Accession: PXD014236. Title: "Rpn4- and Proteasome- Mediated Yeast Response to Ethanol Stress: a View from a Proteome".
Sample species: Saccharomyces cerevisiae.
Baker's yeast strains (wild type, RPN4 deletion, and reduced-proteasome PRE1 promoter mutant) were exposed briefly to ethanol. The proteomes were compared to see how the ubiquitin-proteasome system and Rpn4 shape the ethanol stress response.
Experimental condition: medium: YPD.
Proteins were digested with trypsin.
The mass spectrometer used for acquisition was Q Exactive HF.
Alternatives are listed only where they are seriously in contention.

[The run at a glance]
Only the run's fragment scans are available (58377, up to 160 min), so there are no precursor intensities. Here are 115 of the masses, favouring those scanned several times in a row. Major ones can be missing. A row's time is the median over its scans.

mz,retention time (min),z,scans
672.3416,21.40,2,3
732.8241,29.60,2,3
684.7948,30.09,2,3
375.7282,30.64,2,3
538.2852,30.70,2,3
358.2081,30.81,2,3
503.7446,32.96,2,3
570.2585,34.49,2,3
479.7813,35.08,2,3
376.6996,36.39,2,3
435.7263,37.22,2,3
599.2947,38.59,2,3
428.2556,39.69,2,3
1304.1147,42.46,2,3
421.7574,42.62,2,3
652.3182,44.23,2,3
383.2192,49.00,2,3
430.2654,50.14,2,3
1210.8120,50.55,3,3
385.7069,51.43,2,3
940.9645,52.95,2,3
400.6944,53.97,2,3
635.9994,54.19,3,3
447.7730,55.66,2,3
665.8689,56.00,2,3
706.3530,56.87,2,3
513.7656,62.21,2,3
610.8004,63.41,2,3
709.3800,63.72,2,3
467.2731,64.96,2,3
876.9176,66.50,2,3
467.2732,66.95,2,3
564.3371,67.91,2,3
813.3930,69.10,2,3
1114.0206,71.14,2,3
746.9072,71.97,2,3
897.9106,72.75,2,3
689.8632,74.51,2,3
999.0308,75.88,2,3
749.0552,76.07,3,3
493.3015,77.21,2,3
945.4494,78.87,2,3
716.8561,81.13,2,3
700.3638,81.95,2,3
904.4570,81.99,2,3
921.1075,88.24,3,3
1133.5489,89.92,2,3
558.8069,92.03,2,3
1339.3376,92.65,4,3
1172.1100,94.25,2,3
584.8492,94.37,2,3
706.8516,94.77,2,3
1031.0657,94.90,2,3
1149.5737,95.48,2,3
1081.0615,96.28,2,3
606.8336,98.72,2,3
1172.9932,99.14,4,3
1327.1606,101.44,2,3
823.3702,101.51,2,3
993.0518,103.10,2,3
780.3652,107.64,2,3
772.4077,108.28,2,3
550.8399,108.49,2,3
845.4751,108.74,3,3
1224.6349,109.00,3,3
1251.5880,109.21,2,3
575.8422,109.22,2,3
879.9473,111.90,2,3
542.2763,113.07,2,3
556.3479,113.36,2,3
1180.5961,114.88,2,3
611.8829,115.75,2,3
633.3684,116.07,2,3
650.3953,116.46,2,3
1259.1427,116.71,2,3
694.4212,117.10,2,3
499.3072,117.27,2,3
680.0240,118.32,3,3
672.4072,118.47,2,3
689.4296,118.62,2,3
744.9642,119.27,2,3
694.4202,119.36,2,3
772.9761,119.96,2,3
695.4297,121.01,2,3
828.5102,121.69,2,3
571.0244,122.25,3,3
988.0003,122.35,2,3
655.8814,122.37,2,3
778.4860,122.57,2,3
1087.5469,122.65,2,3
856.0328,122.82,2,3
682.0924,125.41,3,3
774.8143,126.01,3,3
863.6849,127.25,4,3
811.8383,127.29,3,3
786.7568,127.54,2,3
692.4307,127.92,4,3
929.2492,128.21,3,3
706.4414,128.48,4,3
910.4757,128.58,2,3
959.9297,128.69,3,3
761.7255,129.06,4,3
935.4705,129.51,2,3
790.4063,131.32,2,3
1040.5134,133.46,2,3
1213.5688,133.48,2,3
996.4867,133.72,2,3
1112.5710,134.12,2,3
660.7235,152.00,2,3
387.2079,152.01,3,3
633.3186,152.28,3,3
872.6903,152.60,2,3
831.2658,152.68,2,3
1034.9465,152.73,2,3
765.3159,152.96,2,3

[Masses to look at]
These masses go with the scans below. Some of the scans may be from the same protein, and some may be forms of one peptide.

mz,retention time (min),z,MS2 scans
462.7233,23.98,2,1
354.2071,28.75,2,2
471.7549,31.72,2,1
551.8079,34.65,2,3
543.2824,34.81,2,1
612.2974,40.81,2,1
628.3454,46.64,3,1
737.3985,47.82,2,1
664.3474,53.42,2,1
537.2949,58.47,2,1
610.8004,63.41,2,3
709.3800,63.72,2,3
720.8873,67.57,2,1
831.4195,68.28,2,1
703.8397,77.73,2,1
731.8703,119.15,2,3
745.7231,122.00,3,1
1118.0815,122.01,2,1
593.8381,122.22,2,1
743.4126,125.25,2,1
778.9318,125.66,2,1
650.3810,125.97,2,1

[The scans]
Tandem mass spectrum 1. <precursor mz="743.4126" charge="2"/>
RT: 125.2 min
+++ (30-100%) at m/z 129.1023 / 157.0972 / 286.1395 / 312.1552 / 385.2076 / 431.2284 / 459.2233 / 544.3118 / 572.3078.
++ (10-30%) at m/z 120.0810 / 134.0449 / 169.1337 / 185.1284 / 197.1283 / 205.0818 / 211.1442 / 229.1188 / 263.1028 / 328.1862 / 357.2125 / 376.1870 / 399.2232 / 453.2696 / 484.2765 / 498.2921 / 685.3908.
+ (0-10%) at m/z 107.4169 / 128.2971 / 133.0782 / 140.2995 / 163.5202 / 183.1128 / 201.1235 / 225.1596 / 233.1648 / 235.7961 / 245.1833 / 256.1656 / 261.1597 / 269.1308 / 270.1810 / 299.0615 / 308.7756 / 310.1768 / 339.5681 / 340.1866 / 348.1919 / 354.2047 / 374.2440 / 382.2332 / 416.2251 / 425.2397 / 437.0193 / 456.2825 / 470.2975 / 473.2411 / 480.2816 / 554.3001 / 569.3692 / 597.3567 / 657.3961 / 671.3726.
Annotated peaks: y1 +D at 134.0449, y2 +A at 205.0818, b2 +GV at 157.0972, b3 +E at 286.1395, b4 +V at 385.2076, b5 +V at 484.2765, b6 +L at 597.3567, a2 at 129.1023, a4 at 357.2125, a5 at 456.2825, a6 at 569.3692, internal VEV-H2O at 310.1768, internal PVD at 312.1552, internal VEV at 328.1862, internal FII at 374.2440, internal DFI at 376.1870, internal LPVD at 425.2397, internal PVDF at 459.2233, internal PVDFI at 572.3078, internal PVDFII at 685.3908, imm F at 120.0810
Match: GVEVVLPVDFIIAD
Confidence: 0.98
Other contenders: none in contention
From: Phosphoglycerate kinase (PGK1, P00560)

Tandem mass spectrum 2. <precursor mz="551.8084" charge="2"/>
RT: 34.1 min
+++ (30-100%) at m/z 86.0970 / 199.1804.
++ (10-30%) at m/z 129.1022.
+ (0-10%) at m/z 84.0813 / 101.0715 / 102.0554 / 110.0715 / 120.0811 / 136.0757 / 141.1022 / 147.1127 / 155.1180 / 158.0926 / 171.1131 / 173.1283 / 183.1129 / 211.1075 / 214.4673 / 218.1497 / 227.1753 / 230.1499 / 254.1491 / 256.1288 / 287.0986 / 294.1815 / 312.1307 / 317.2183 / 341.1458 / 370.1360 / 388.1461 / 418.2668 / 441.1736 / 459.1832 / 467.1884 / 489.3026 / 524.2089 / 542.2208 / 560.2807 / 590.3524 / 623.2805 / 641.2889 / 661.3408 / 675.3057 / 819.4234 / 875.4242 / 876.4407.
Annotated peaks: y1 +K at 147.1127, y2 +A at 218.1497, y3 +V at 317.2183, y4 +T at 418.2668, y5 +A at 489.3026, y6 +T at 590.3524, y9 +GGD at 819.4234, y10 +G at 876.4407, b2 +II at 227.1753, y1-H2O at 129.1022, a2 at 199.1804, internal IG at 171.1131, internal GGGD at 287.0986, imm K-NH3 at 84.0813, imm L/I at 86.0970
Match: IIGGGDTATVAK
Confidence: 0.99
Other contenders: none in contention
From: Phosphoglycerate kinase (PGK1, P00560)

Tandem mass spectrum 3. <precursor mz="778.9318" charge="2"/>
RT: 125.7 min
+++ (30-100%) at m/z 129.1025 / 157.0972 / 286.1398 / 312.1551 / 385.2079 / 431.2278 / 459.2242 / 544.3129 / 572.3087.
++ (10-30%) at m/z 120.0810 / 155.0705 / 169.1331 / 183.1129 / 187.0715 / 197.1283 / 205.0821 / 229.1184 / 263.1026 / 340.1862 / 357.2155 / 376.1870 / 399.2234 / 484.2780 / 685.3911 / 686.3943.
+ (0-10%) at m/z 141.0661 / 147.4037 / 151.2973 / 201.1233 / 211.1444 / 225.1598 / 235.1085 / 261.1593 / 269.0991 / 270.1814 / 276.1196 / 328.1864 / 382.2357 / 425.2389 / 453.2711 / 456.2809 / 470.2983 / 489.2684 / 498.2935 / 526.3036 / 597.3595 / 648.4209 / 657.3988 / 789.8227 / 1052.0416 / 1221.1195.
Relative to scan 1, the neutral mass is about 71.04 Da heavier. Shared peaks include scan 1's b2, b3, b4, b5 and b6. Shifted by that mass: scan 1's y1 to 205.0821 (y2 here), y2 to 276.1196 (y3 here).
Annotated peaks: y2 +DA at 205.0821, y3 +A at 276.1196, b2 +GV at 157.0972, b3 +E at 286.1398, b4 +V at 385.2079, b5 +V at 484.2780, b6 +L at 597.3595, y2-H2O at 187.0715, a2 at 129.1025, a4 at 357.2155, a5 at 456.2809, internal PVD at 312.1551, internal VEV at 328.1864, internal DFI at 376.1870, internal LPVD at 425.2389, internal PVDF at 459.2242, internal DFII at 489.2684, internal PVDFI at 572.3087, internal PVDFII at 685.3911, imm F at 120.0810
Match: GVEVVLPVDFIIADA
Confidence: 0.99
Other contenders: none in contention
From: Phosphoglycerate kinase (PGK1, P00560)

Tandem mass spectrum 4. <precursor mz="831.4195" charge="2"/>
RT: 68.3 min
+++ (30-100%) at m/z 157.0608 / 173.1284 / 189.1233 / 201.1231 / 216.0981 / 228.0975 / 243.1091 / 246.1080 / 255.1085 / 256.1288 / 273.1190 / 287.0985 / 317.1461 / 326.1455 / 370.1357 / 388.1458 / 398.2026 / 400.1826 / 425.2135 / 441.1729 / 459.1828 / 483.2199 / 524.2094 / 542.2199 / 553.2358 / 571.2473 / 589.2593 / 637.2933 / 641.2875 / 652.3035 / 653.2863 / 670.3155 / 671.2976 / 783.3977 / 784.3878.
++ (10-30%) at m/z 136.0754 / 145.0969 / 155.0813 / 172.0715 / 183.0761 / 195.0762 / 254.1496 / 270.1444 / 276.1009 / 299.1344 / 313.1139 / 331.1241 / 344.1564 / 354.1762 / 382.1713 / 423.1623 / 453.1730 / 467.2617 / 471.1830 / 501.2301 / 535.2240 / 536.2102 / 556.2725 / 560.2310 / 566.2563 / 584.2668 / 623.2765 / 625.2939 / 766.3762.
Annotated peaks: y2 +VA at 189.1233, b3 +SSA at 246.1080, b4 +A at 317.1461, b7 +GNT at 589.2593, b2-H2O at 157.0608, b3-H2O at 228.0975, b4-H2O at 299.1344, b6-NH3 at 471.1830, b7-H2O at 571.2473, b8-H2O at 670.3155, b8-NH3 at 671.2976, b9-H2O at 783.3977, b9-NH3 at 784.3878, internal GGG at 172.0715, internal AGN at 243.1091, internal GNT-H2O at 255.1085, internal GNT at 273.1190, internal GGGD at 287.0985, internal GGDT at 331.1241, internal AGNT at 344.1564
Match: SSAAGNTVIIGGGDTATVA
Confidence: 0.60
Other contenders: none in contention
From: Phosphoglycerate kinase (PGK1, P00560), if the peptide is right

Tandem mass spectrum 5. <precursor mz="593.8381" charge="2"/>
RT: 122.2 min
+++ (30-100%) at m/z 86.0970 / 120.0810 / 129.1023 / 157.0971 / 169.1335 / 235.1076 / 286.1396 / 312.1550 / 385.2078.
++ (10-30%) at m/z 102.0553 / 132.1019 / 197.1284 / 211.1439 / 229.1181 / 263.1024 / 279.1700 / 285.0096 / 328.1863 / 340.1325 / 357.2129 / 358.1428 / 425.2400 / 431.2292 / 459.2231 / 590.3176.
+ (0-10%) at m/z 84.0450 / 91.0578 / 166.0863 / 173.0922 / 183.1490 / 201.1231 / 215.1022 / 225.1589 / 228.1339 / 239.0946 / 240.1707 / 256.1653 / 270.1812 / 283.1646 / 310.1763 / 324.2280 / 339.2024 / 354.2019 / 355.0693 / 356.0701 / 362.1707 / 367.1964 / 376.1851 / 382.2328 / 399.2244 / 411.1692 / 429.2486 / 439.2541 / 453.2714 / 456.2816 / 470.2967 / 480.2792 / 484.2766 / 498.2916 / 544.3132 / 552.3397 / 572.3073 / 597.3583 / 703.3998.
Compared with scan 1, this peptide measures about 299.15 Da lighter. Recurring here: scan 1's b2, b3, b4, b5 and b6.
Annotated peaks: y1 +I at 132.1019, y2 +F at 279.1700, y5 +PVD at 590.3176, y6 +L at 703.3998, b2 +GV at 157.0971, b3 +E at 286.1396, b4 +V at 385.2078, b5 +V at 484.2766, b6 +L at 597.3583, y3-H2O at 376.1851, y5-H2O at 572.3073, b4-H2O at 367.1964, a2 at 129.1023, a4 at 357.2129, a5 at 456.2816, internal PV-CO at 169.1335, internal LP-CO at 183.1490, internal PV at 197.1284, internal VE-CO at 201.1231, internal LP at 211.1439, internal VD at 215.1022, internal VE at 229.1181, internal DF-CO at 235.1076, internal DF at 263.1024, internal VEV-H2O at 310.1763, internal PVD at 312.1550, internal VEV at 328.1863, internal VDF at 362.1707, internal LPVD at 425.2400, internal PVDF at 459.2231, imm E-H2O at 84.0450, imm L/I at 86.0970, imm E at 102.0553, imm F at 120.0810
Match: GVEVVLPVDFI
Confidence: 0.99
Other contenders: none in contention
From: Phosphoglycerate kinase (PGK1, P00560)

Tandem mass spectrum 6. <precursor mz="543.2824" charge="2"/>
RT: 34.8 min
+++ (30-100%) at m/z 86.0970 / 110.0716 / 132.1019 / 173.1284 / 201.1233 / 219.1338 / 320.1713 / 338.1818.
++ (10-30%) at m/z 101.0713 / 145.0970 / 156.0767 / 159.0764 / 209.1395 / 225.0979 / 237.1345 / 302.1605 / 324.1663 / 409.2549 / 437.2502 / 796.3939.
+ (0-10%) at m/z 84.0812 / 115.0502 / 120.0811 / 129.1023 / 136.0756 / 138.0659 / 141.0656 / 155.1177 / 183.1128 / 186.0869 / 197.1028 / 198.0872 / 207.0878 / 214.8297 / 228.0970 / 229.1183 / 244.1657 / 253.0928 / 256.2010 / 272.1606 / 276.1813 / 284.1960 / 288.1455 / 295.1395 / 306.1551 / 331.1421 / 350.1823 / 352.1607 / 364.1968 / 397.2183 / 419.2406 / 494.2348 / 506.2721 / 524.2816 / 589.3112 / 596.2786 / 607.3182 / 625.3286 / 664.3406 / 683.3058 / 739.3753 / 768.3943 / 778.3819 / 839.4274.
Annotated peaks: y1 +L at 132.1019, y2 +S at 219.1338, b2 +IS at 201.1233, b3 +H at 338.1818, b4 +V at 437.2502, b5 +S at 524.2816, b6 +T at 625.3286, b8 +GG at 739.3753, b9 +G at 796.3939, y3-H2O at 272.1606, b2-H2O at 183.1128, b3-H2O at 320.1713, b4-H2O at 419.2406, b5-H2O at 506.2721, b6-H2O at 607.3182, b7-H2O at 664.3406, b9-H2O at 778.3819, a2 at 173.1284, a4 at 409.2549, a9 at 768.3943, internal GG at 115.0502, internal TG-H2O at 141.0656, internal TG at 159.0764, internal GGA at 186.0869, internal SH-CO at 197.1028, internal SH-H2O at 207.0878, internal HV-CO at 209.1395, internal SH at 225.0979, internal HV at 237.1345, internal SHV-H2O at 306.1551, internal SHV at 324.1663, imm L/I at 86.0970, imm H at 110.0716
Match: ISHVSTGGGASL
Confidence: 0.99
Other contenders: none in contention
From: Phosphoglycerate kinase (PGK1, P00560)

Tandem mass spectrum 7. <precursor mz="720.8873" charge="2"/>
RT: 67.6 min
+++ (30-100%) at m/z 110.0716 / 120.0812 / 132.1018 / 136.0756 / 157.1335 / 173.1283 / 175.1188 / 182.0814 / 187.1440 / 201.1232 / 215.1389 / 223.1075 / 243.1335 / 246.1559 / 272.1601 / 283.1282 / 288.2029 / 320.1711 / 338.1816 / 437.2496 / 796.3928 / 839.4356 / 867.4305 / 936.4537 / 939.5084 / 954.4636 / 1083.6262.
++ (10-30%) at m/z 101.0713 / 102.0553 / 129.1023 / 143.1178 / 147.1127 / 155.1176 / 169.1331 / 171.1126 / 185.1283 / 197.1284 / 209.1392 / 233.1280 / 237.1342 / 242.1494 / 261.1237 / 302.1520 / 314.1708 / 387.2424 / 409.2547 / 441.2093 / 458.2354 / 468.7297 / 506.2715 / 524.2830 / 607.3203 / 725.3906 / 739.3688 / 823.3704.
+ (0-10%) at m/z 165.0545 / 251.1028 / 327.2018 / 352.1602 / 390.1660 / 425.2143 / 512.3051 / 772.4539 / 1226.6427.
Compared with scan 6, this peptide measures about 355.21 Da heavier. Recurring here: that scan's b2, b3, b4, b5, b8, b9 and y1.
Annotated peaks: y1 +L at 132.1018, b2 +IS at 201.1232, b3 +H at 338.1816, b4 +V at 437.2496, b5 +S at 524.2830, b8 +TGG at 739.3688, b9 +G at 796.3928, b10 +A at 867.4305, b11 +S at 954.4636, b3-H2O at 320.1711, b5-H2O at 506.2715, b6-H2O at 607.3203, b10-H2O²⁺ at 425.2143, b11-H2O at 936.4537, b11-H2O²⁺ at 468.7297, a2 at 173.1283, a4 at 409.2547, a10 at 839.4356, internal ASL at 272.1601, imm E at 102.0553, imm H at 110.0716
Match: ISHVSTGGGASLELL
Confidence: 0.98
Other contenders: none in contention
From: Phosphoglycerate kinase (PGK1, P00560)

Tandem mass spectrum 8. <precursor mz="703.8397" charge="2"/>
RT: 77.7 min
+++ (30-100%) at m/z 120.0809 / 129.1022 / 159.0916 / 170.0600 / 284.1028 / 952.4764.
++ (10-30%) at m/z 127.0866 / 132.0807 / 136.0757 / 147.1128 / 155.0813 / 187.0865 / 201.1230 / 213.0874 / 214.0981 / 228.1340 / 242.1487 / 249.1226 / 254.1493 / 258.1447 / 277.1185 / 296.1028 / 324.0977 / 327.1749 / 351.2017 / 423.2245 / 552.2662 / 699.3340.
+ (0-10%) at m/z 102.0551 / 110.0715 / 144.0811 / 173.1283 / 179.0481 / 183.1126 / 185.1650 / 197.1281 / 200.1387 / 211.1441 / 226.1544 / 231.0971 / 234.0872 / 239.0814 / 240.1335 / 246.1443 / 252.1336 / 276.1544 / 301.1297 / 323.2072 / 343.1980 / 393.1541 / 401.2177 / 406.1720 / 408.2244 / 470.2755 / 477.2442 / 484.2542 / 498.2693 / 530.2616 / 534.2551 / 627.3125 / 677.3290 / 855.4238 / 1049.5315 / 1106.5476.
Annotated peaks: y1 +K at 147.1128, y2 +E at 276.1544, y3 +F at 423.2245, y5 +FE at 699.3340, y8 +PGV at 952.4764, y9 +P at 1049.5315, y10 +G at 1106.5476, b2 +WN at 301.1297, b8 at 855.4238, y1-H2O at 129.1022, y2-H2O at 258.1447, y4-H2O at 534.2551, b2-NH3 at 284.1028, internal GPP at 252.1336, internal PGV at 254.1493, internal PPGV at 351.2017, internal PGVF at 401.2177, internal PPGVF at 498.2693, internal PGVFE at 530.2616, internal PPGVFE at 627.3125, internal PGVFEF at 677.3290, imm E at 102.0551, imm F at 120.0809, imm W at 159.0916
Match: WNGPPGVFEFEK
Confidence: 0.99
Other contenders: none in contention
From: Phosphoglycerate kinase (PGK1, P00560)

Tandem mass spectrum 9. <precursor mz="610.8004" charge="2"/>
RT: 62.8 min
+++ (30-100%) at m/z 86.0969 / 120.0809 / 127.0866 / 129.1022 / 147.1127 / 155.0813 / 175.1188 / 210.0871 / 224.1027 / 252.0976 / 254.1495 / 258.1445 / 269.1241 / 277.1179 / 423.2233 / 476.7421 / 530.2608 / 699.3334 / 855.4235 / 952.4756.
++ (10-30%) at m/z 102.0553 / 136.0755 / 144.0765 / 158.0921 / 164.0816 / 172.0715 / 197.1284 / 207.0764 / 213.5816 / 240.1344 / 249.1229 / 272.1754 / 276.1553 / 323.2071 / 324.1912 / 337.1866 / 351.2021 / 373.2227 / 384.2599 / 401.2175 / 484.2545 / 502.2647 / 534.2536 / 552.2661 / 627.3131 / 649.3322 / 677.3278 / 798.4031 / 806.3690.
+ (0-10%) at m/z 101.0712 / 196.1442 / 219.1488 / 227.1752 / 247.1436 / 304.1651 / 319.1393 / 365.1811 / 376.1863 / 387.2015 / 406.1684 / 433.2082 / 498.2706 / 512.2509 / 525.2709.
Against scan 8, the neutral mass is about 186.08 Da lighter. Recurring here: scan 8's y1, y2, y3, y5 and y8.
Annotated peaks: y1 +K at 147.1127, y2 +E at 276.1553, y3 +F at 423.2233, y4 +E at 552.2661, y5 +F at 699.3334, y6 +V at 798.4031, y7 +G at 855.4235, y8 +P at 952.4756, y8²⁺ at 476.7421, y9²⁺ +P at 525.2709, b2 +NG at 172.0715, b3 +P at 269.1241, y1-H2O at 129.1022, y2-H2O at 258.1445, y4-H2O at 534.2536, b3-NH3 at 252.0976, b5-NH3 at 406.1684, a2 at 144.0765, internal PGV at 254.1495, internal GVF at 304.1651, internal PPGV at 351.2021, internal VFE at 376.1863, internal PGVF at 401.2175, internal GVFE at 433.2082, internal PPGVF at 498.2706, internal PGVFE at 530.2608, internal PPGVFE at 627.3131, internal PGVFEF at 677.3278, imm E at 102.0553, imm F at 120.0809
Match: NGPPGVFEFEK
Confidence: 0.99
Other contenders: none in contention
From: Phosphoglycerate kinase (PGK1, P00560)

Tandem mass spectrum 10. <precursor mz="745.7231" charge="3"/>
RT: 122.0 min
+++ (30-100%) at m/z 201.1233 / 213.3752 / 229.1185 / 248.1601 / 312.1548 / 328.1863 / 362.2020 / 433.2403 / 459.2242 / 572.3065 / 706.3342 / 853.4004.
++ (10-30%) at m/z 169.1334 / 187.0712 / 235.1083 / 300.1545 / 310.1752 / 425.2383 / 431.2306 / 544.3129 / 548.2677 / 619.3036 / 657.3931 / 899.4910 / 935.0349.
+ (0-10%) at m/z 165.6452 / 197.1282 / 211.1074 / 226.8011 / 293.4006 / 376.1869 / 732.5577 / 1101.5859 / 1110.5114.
Annotated peaks: y2 +TK at 248.1601, y3 +N at 362.2020, y4 +A at 433.2403, y5 +D at 548.2677, y6 +A at 619.3036, y7 +S at 706.3342, y8 +F at 853.4004, y11 +ADA at 1110.5114, b2 +EV at 229.1185, b3 +V at 328.1863, b8 at 899.4910, b2-H2O at 211.1074, b3-H2O at 310.1752, a2 at 201.1233, internal PV-CO at 169.1334, internal AD at 187.0712, internal PV at 197.1282, internal FS at 235.1083, internal IAD at 300.1545, internal PVD at 312.1548, internal DFI at 376.1869, internal LPVD at 425.2383, internal PVDF at 459.2242, internal PVDFI at 572.3065
Match: EVVLPVDFIIADAFSADANTK
Confidence: 0.99
Other contenders: none in contention
From: Phosphoglycerate kinase (PGK1, P00560)

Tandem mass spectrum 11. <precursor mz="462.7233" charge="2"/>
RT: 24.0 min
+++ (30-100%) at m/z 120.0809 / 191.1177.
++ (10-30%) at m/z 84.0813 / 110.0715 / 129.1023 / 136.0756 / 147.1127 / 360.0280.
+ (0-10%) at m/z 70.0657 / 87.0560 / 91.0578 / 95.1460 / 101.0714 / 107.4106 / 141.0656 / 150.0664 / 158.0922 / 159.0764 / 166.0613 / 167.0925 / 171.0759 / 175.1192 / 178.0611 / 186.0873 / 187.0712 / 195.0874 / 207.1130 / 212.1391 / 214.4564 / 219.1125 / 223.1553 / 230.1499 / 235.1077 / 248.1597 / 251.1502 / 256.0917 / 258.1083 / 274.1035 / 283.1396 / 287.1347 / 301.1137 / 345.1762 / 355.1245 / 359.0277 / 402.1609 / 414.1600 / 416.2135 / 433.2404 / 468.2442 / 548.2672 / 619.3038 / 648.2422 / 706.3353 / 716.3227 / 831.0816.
Relative to scan 10, this peptide measures about 1310.72 Da lighter. The peaks in common include that scan's y2, y4, y5, y6 and y7.
Annotated peaks: y1 +K at 147.1127, y2 +T at 248.1597, y4 +AN at 433.2404, y5 +D at 548.2672, y6 +A at 619.3038, y7 +S at 706.3353, b2 +AF at 219.1125, y1-H2O at 129.1023, y2-H2O at 230.1499, y3-NH3 at 345.1762, y4-NH3 at 416.2135, a2 at 191.1177, internal SA-H2O at 141.0656, internal AN-CO at 158.0922, internal SA at 159.0764, internal AN at 186.0873, internal AD at 187.0712, internal FS-CO at 207.1130, internal FS at 235.1077, internal SAD-H2O at 256.0917, internal ADA at 258.1083, internal SAD at 274.1035, internal ANT at 287.1347, internal DAN at 301.1137, internal DANT at 402.1609, imm K-NH3 at 84.0813, imm N at 87.0560, imm F at 120.0809
Match: AFSADANTK
Confidence: 0.99
Other contenders: none in contention
From: Phosphoglycerate kinase (PGK1, P00560)

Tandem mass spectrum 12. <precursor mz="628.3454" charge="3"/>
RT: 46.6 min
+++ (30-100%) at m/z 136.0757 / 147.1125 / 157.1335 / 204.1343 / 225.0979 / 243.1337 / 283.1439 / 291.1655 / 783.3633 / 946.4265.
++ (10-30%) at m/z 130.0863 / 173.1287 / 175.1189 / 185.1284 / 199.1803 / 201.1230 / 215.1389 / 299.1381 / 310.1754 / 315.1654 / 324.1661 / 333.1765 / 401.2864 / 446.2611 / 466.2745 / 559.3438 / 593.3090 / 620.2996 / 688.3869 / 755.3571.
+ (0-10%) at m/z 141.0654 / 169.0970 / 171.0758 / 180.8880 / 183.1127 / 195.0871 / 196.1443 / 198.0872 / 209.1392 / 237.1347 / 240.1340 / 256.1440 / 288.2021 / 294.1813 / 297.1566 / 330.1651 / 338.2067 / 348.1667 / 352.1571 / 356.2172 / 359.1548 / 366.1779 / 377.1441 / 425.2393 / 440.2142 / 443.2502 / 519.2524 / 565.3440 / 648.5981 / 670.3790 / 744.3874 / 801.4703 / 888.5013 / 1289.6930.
Annotated peaks: y1 +K at 147.1125, y2 +G at 204.1343, y3 +E at 333.1765, y4 +L at 446.2611, y5 +L at 559.3438, y6 +E at 688.3869, y7 +L at 801.4703, y8 +S at 888.5013, b4 at 466.2745, b5 +V at 565.3440, y1-NH3 at 130.0863, y3-H2O at 315.1654, y6-H2O at 670.3790, internal SHV at 324.1661, internal SLE at 330.1651, internal LEL-H2O at 338.2067, internal LEL at 356.2172, internal SLEL at 443.2502
Match: KISHVSTGGGASLELLEGK
Confidence: 0.99
Other contenders: none in contention
From: Phosphoglycerate kinase (PGK1, P00560)

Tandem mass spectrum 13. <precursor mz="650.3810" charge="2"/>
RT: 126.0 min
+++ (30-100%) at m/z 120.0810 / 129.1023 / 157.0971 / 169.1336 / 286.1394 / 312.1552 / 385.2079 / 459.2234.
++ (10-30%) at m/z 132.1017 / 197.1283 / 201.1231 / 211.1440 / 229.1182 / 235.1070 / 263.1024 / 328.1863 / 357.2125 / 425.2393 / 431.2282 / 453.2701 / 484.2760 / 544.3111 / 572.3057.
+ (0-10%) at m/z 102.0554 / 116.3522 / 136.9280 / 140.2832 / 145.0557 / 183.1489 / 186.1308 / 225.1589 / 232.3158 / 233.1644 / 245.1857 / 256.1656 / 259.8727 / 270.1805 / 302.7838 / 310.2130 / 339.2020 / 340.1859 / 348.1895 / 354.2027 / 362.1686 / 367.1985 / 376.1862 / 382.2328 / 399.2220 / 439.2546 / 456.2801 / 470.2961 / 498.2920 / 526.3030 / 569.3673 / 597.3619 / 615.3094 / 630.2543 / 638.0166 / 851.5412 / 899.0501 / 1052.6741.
Compared with scan 5, this peptide measures about 113.09 Da heavier. Shared peaks include that scan's b2, b3, b4, b5, b6 and y1.
Annotated peaks: y1 +I at 132.1017, y2 +I at 245.1857, b2 +GV at 157.0971, b3 +E at 286.1394, b4 +V at 385.2079, b5 +V at 484.2760, b6 +L at 597.3619, b4-H2O at 367.1985, a2 at 129.1023, a4 at 357.2125, a5 at 456.2801, a6 at 569.3673, internal VLP at 310.2130, internal PVD at 312.1552, internal VEV at 328.1863, internal VDF at 362.1686, internal DFI at 376.1862, internal LPVD at 425.2393, internal PVDF at 459.2234, internal PVDFI at 572.3057, imm E at 102.0554, imm F at 120.0810
Match: GVEVVLPVDFII
Confidence: 0.99
Other contenders: none in contention
From: Phosphoglycerate kinase (PGK1, P00560)

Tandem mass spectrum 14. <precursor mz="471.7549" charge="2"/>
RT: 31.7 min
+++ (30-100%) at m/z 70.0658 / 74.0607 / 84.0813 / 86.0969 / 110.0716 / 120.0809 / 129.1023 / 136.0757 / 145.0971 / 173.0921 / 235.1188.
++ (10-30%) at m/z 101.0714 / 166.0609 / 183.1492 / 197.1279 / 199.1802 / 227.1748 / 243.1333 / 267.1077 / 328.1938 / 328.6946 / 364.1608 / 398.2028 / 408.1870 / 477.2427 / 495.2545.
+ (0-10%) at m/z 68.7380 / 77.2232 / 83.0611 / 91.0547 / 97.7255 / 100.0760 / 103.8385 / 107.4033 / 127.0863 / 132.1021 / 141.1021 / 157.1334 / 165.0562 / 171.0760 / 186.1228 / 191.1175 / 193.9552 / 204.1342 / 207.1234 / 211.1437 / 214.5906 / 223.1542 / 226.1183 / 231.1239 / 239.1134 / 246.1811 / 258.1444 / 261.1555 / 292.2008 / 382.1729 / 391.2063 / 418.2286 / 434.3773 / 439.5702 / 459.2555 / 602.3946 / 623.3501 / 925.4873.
Annotated peaks: y1 +L at 132.1021, y3 +HE at 398.2028, y4 +P at 495.2545, y5 +K at 623.3501, b2 +TA at 173.0921, y2-H2O at 243.1333, y4-H2O at 477.2427, a1 at 74.0607, a2 at 145.0971, internal PH-CO at 207.1234, internal PH at 235.1188, internal HE-CO at 239.1134, internal HE at 267.1077, internal PHE at 364.1608, imm P at 70.0658, imm K-NH3 at 84.0813, imm L/I at 86.0969, imm H at 110.0716, imm F at 120.0809
Match: TAFKPHEL
Confidence: 0.60
Other contenders: none in contention
From: Cytochrome b-c1 complex subunit 2, mitochondrial (QCR2, P07257), if the peptide is right

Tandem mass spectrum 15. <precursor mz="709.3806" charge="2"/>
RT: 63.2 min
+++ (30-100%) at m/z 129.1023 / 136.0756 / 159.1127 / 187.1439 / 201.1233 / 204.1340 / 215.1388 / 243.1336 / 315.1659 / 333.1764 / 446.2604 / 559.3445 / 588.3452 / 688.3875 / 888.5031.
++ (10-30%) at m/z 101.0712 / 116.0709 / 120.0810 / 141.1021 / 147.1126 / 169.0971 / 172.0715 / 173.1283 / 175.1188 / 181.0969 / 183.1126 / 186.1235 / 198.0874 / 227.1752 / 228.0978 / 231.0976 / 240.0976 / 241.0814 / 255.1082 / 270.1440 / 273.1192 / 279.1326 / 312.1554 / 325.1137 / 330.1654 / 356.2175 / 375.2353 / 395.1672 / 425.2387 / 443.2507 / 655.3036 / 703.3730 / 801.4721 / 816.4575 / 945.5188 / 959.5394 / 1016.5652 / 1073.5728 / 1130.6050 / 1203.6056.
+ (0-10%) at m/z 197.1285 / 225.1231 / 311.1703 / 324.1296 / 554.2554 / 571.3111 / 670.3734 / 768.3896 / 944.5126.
Relative to scan 12, the neutral mass is about 465.27 Da lighter. Shared peaks include that scan's y1, y2, y3, y4, y5, y6, y7 and y8.
Annotated peaks: y1 +K at 147.1126, y2 +G at 204.1340, y3 +E at 333.1764, y4 +L at 446.2604, y5 +L at 559.3445, y6 +E at 688.3875, y7 +L at 801.4721, y8 +S at 888.5031, y9 +A at 959.5394, y10 +G at 1016.5652, y11 +G at 1073.5728, y12 +G at 1130.6050, y1-H2O at 129.1023, y2-H2O at 186.1235, y3-H2O at 315.1659, y6-H2O at 670.3734, b2-H2O at 169.0971, b3-H2O at 270.1440, a2 at 159.1127, internal GGG at 172.0715, internal TGGG at 273.1192, internal SLE-H2O at 312.1554, internal SLE at 330.1654, internal LEL at 356.2175, internal SLEL at 443.2507
Match: VSTGGGASLELLEGK
Confidence: 0.99
Other contenders: none in contention
From: Phosphoglycerate kinase (PGK1, P00560)

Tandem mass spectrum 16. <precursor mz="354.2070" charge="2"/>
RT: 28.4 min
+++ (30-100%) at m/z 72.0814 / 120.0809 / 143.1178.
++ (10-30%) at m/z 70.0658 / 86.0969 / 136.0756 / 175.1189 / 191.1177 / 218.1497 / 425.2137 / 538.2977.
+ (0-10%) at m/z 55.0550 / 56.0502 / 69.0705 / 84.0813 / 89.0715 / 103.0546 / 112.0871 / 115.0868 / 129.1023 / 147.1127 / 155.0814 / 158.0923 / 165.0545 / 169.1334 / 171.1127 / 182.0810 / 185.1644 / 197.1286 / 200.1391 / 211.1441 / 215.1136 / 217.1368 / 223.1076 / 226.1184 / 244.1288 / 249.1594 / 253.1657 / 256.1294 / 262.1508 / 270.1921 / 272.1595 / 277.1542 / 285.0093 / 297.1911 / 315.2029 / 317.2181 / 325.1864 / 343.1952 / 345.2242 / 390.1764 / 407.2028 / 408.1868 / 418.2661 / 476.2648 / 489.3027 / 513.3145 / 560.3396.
Annotated peaks: y1 +K at 147.1127, y2 +A at 218.1497, y3 +V at 317.2181, y4 +T at 418.2661, y5 +A at 489.3027, y6 +A at 560.3396, y1-H2O at 129.1023, y2-H2O at 200.1391, y6-NH3²⁺ at 272.1595, a2 at 191.1177, internal VA-CO at 143.1178, internal VA at 171.1127, internal AAT-H2O at 226.1184, internal AAT at 244.1288, internal AATV at 343.1952, imm V at 72.0814, imm K-NH3 at 84.0813, imm F at 120.0809
Match: FAATVAK
Confidence: 0.95
Other contenders: none in contention
From: Phosphoglycerate kinase (PGK1, P00560)

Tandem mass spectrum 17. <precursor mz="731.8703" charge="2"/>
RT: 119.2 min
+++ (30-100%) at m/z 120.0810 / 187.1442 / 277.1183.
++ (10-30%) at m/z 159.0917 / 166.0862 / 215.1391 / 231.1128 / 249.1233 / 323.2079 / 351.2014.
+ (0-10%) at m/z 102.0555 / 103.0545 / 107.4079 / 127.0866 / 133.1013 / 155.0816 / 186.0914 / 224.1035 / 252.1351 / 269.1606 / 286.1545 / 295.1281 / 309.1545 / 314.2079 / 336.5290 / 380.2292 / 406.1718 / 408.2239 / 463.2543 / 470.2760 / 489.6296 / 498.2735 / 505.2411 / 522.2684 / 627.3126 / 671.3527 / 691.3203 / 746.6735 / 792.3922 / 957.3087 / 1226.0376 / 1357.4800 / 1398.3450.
Annotated peaks: y1 +F at 166.0862, y2 +E at 295.1281, y7 at 792.3922, b2 +TI at 215.1391, b3 +V at 314.2079, b6 +WNG at 671.3527, y2-H2O at 277.1183, a2 at 187.1442, internal GP-CO at 127.0866, internal GP at 155.0816, internal GPP at 252.1351, internal VW at 286.1545, internal GPPG at 309.1545, internal PPGV at 351.2014, internal PPGVF at 498.2735, internal PPGVFE at 627.3126, imm E at 102.0555, imm F at 120.0810, imm W at 159.0917
Match: TIVWNGPPGVFEF
Confidence: 0.70
Other contenders: none in contention
From: Phosphoglycerate kinase (PGK1, P00560), if the peptide is right

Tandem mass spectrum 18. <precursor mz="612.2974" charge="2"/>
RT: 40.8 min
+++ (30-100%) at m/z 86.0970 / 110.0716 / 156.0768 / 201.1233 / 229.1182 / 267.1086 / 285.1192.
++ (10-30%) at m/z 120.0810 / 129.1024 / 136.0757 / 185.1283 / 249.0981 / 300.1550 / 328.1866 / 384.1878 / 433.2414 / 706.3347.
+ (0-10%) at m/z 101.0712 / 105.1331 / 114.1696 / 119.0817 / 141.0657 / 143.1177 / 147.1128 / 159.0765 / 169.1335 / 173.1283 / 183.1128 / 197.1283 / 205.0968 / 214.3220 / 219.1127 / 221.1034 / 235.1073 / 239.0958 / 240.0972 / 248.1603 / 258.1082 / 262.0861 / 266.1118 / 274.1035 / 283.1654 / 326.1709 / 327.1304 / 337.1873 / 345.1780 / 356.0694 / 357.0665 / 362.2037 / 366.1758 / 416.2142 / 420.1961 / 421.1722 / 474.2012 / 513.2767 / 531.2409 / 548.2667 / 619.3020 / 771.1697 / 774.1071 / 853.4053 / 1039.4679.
Against scan 11, this peptide measures about 299.15 Da heavier. The peaks in common include scan 11's y1, y2, y4, y5, y6 and y7.
Annotated peaks: y1 +K at 147.1128, y2 +T at 248.1603, y3 +N at 362.2037, y4 +A at 433.2414, y5 +D at 548.2667, y6 +A at 619.3020, y7 +S at 706.3347, y8 +F at 853.4053, y10 +DA at 1039.4679, b2 +IA at 185.1283, b3 +D at 300.1550, y1-H2O at 129.1024, y3-NH3 at 345.1780, y4-NH3 at 416.2142, y5-NH3 at 531.2409, internal ADA at 258.1082, internal SAD at 274.1035, internal DAFS at 421.1722, imm L/I at 86.0970, imm F at 120.0810
Match: IADAFSADANTK
Confidence: 0.99
Other contenders: none in contention
From: Phosphoglycerate kinase (PGK1, P00560)

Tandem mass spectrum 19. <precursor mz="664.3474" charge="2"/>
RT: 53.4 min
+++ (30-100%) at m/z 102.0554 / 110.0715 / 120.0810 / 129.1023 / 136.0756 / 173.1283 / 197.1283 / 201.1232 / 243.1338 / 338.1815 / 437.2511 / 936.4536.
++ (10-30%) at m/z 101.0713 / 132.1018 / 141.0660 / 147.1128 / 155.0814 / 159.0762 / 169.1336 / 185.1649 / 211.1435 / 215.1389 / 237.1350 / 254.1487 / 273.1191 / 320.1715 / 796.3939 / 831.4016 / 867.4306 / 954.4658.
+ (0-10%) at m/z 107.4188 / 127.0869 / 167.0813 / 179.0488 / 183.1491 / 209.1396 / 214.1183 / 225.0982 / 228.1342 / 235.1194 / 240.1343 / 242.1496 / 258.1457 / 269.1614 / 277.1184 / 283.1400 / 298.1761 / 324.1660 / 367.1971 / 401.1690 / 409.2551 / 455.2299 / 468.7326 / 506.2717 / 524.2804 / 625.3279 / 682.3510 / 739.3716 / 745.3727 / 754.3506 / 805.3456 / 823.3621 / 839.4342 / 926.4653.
Compared with scan 7, the neutral mass is about 113.08 Da lighter. The peaks in common include that scan's b3, b4, b5, b8, b9, b10, b11 and y1.
Annotated peaks: y1 +L at 132.1018, b2 +IS at 201.1232, b3 +H at 338.1815, b4 +V at 437.2511, b5 +S at 524.2804, b6 +T at 625.3279, b7 +G at 682.3510, b8 +G at 739.3716, b9 +G at 796.3939, b10 +A at 867.4306, b11 +S at 954.4658, y2-H2O at 243.1338, b3-H2O at 320.1715, b5-H2O at 506.2717, b11-H2O at 936.4536, b11-H2O²⁺ at 468.7326, a2 at 173.1283, a4 at 409.2551, a10 at 839.4342, a11 at 926.4653, internal TG-H2O at 141.0660, internal TG at 159.0762, internal HV-CO at 209.1396, internal SH at 225.0982, internal HV at 237.1350, internal TGGG at 273.1191, internal SHV at 324.1660, imm E at 102.0554, imm H at 110.0715
Match: ISHVSTGGGASLEL
Confidence: 0.99
Other contenders: none in contention
From: Phosphoglycerate kinase (PGK1, P00560)

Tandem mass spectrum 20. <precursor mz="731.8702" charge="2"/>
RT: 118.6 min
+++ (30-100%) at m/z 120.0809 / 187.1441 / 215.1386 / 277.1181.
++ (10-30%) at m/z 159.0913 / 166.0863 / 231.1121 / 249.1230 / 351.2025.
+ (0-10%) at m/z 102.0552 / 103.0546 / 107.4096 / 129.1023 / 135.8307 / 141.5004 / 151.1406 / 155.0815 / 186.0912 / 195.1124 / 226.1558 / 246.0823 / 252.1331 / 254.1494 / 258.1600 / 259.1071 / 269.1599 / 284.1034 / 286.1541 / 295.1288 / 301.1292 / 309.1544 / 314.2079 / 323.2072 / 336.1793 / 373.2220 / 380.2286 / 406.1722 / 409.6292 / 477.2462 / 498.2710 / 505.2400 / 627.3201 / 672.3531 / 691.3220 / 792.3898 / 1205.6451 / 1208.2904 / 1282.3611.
Annotated peaks: y1 +F at 166.0863, y2 +E at 295.1288, y7 at 792.3898, b2 +TI at 215.1386, b3 +V at 314.2079, y2-H2O at 277.1181, a2 at 187.1441, internal GP at 155.0815, internal PP at 195.1124, internal GPP at 252.1331, internal PGV at 254.1494, internal VW-CO at 258.1600, internal VW at 286.1541, internal WN at 301.1292, internal GPPG at 309.1544, internal PPGV at 351.2025, internal PPGVF at 498.2710, imm E at 102.0552, imm F at 120.0809, imm W at 159.0913
Match: TIVWNGPPGVFEF
Confidence: 0.60
Other contenders: none in contention
From: Phosphoglycerate kinase (PGK1, P00560), if the peptide is right

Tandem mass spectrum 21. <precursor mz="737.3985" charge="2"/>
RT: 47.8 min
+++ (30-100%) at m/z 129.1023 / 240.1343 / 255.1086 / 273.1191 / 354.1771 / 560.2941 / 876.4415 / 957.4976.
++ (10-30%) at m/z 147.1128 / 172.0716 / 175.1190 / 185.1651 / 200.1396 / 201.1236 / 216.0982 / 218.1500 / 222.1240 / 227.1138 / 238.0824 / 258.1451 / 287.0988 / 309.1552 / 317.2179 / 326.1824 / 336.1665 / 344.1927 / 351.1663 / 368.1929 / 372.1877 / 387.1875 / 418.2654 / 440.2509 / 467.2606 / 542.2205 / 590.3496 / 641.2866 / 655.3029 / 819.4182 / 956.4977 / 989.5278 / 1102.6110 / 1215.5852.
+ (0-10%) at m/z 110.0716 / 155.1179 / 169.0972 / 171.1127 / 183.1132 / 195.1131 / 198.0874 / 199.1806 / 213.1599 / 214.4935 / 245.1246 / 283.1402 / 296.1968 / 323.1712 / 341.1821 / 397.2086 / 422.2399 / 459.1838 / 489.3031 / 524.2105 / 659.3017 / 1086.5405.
Compared with scan 2, the neutral mass is about 371.18 Da heavier. The peaks in common include that scan's y1, y2, y3, y4, y5, y6, y9 and y10.
Annotated peaks: y1 +K at 147.1128, y2 +A at 218.1500, y3 +V at 317.2179, y4 +T at 418.2654, y5 +A at 489.3031, y6 +T at 590.3496, y9 +GGD at 819.4182, y10 +G at 876.4415, y11 +I at 989.5278, y12 +I at 1102.6110, b2 +GN at 172.0716, b3 +T at 273.1191, b4 +V at 372.1877, y1-H2O at 129.1023, y2-H2O at 200.1396, y2-NH3 at 201.1236, b3-H2O at 255.1086, b4-H2O at 354.1771, b5-H2O at 467.2606, a3 at 245.1246, a4 at 344.1927, internal IG at 171.1127, internal VI-CO at 185.1651, internal NT-H2O at 198.0874, internal VI at 213.1599, internal NT at 216.0982, internal GGGD at 287.0988
Match: GNTVIIGGGDTATVAK
Confidence: 0.99
Other contenders: none in contention
From: Phosphoglycerate kinase (PGK1, P00560)

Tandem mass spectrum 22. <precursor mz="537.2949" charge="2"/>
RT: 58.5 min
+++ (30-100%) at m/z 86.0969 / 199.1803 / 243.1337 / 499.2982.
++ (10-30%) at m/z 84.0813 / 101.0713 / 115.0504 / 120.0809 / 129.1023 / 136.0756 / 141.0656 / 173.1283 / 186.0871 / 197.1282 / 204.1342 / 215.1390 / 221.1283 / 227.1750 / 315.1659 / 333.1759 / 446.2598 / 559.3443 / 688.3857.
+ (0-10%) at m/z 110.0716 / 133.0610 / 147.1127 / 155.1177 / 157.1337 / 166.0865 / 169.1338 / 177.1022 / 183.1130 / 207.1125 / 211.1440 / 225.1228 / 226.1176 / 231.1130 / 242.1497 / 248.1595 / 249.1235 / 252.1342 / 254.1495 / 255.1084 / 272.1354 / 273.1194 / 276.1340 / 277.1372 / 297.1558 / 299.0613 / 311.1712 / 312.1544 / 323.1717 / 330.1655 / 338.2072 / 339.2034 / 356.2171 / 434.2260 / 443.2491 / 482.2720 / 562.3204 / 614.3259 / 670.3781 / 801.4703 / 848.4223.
Against scan 15, the neutral mass is about 344.17 Da lighter. The peaks in common include that scan's y1, y2, y3, y4, y5, y6 and y7.
Annotated peaks: y1 +K at 147.1127, y2 +G at 204.1342, y3 +E at 333.1759, y4 +L at 446.2598, y5 +L at 559.3443, y6 +E at 688.3857, y7 +L at 801.4703, b2 +GG at 115.0504, b3 +A at 186.0871, b4 +S at 273.1194, y1-H2O at 129.1023, y3-H2O at 315.1659, y6-H2O at 670.3781, b4-H2O at 255.1084, internal SLE-H2O at 312.1544, internal SLE at 330.1655, internal LEL-H2O at 338.2072, internal LEL at 356.2171, internal SLEL at 443.2491, imm K-NH3 at 84.0813, imm L/I at 86.0969
Match: GGASLELLEGK
Confidence: 0.99
Other contenders: none in contention
From: Phosphoglycerate kinase (PGK1, P00560)

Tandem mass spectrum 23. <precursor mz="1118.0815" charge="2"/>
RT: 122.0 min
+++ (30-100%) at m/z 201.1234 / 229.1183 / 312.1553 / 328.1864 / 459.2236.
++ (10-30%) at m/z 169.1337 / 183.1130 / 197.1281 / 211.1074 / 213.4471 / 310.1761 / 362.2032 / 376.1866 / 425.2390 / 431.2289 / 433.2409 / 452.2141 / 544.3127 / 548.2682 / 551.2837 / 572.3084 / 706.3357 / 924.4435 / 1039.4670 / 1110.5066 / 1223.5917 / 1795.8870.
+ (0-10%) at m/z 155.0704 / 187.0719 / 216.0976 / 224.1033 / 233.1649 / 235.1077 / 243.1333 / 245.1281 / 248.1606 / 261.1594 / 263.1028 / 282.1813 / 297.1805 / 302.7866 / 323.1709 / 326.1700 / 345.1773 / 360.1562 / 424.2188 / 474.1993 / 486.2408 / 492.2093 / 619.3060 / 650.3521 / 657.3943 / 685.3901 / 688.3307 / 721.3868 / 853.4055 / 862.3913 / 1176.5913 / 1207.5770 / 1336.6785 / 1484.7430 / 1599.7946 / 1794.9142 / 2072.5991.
Same neutral mass as scan 10, in a different charge state and at about the same time. The peaks in common include that scan's y2, y3, y4, y5, y6, y7, y8 and y11.
Annotated peaks: y2 +TK at 248.1606, y3 +N at 362.2032, y4 +A at 433.2409, y5 +D at 548.2682, y6 +A at 619.3060, y7 +S at 706.3357, y8 +F at 853.4055, y9 +A at 924.4435, y10 +D at 1039.4670, y11 +A at 1110.5066, y12 +I at 1223.5917, y13 +I at 1336.6785, b2 +EV at 229.1183, b3 +V at 328.1864, y3-NH3 at 345.1773, y7-H2O at 688.3307, b2-H2O at 211.1074, b3-H2O at 310.1761, a2 at 201.1234, internal PV-CO at 169.1337, internal AD at 187.0719, internal PV at 197.1281, internal NT at 216.0976, internal FI-CO at 233.1649, internal FS at 235.1077, internal FI at 261.1594, internal DF at 263.1028, internal PVD at 312.1553, internal DFI at 376.1866, internal LPVD at 425.2390, internal PVDF at 459.2236, internal PVDFI at 572.3084, internal PVDFII at 685.3901
Match: EVVLPVDFIIADAFSADANTK
Confidence: 0.99
Other contenders: none in contention
From: Phosphoglycerate kinase (PGK1, P00560)

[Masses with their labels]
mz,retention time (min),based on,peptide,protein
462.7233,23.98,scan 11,AFSADANTK,PGK1
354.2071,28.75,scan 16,FAATVAK,PGK1
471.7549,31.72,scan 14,TAFKPHEL (uncertain),"QCR2, if the peptide is right"
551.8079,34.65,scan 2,IIGGGDTATVAK,PGK1
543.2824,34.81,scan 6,ISHVSTGGGASL,PGK1
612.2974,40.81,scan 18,IADAFSADANTK,PGK1
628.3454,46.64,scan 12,KISHVSTGGGASLELLEGK,PGK1
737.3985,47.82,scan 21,GNTVIIGGGDTATVAK,PGK1
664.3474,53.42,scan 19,ISHVSTGGGASLEL,PGK1
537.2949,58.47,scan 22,GGASLELLEGK,PGK1
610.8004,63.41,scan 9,NGPPGVFEFEK,PGK1
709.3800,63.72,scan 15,VSTGGGASLELLEGK,PGK1
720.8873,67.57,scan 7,ISHVSTGGGASLELL,PGK1
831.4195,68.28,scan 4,SSAAGNTVIIGGGDTATVA (uncertain),"PGK1, if the peptide is right"
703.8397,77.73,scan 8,WNGPPGVFEFEK,PGK1
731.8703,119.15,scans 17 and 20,TIVWNGPPGVFEF (uncertain),"PGK1, if the peptide is right"
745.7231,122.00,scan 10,EVVLPVDFIIADAFSADANTK,PGK1
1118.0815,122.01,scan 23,EVVLPVDFIIADAFSADANTK,PGK1
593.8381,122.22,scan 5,GVEVVLPVDFI,PGK1
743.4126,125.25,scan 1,GVEVVLPVDFIIAD,PGK1
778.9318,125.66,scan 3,GVEVVLPVDFIIADA,PGK1
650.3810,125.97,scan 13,GVEVVLPVDFII,PGK1

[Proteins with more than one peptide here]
- Scans 1, 2, 3, 5, 6, 7, 8, 9, 10, 11, 12, 13, 15, 16, 18, 19, 21, 22 and 23: 18 peptides of Phosphoglycerate kinase (PGK1, P00560). These scans cover residues 275-297, 322-328, 334-345, 364-379 and 386-404 of its 416 residues. Scans 4, 17 and 20 may belong here too.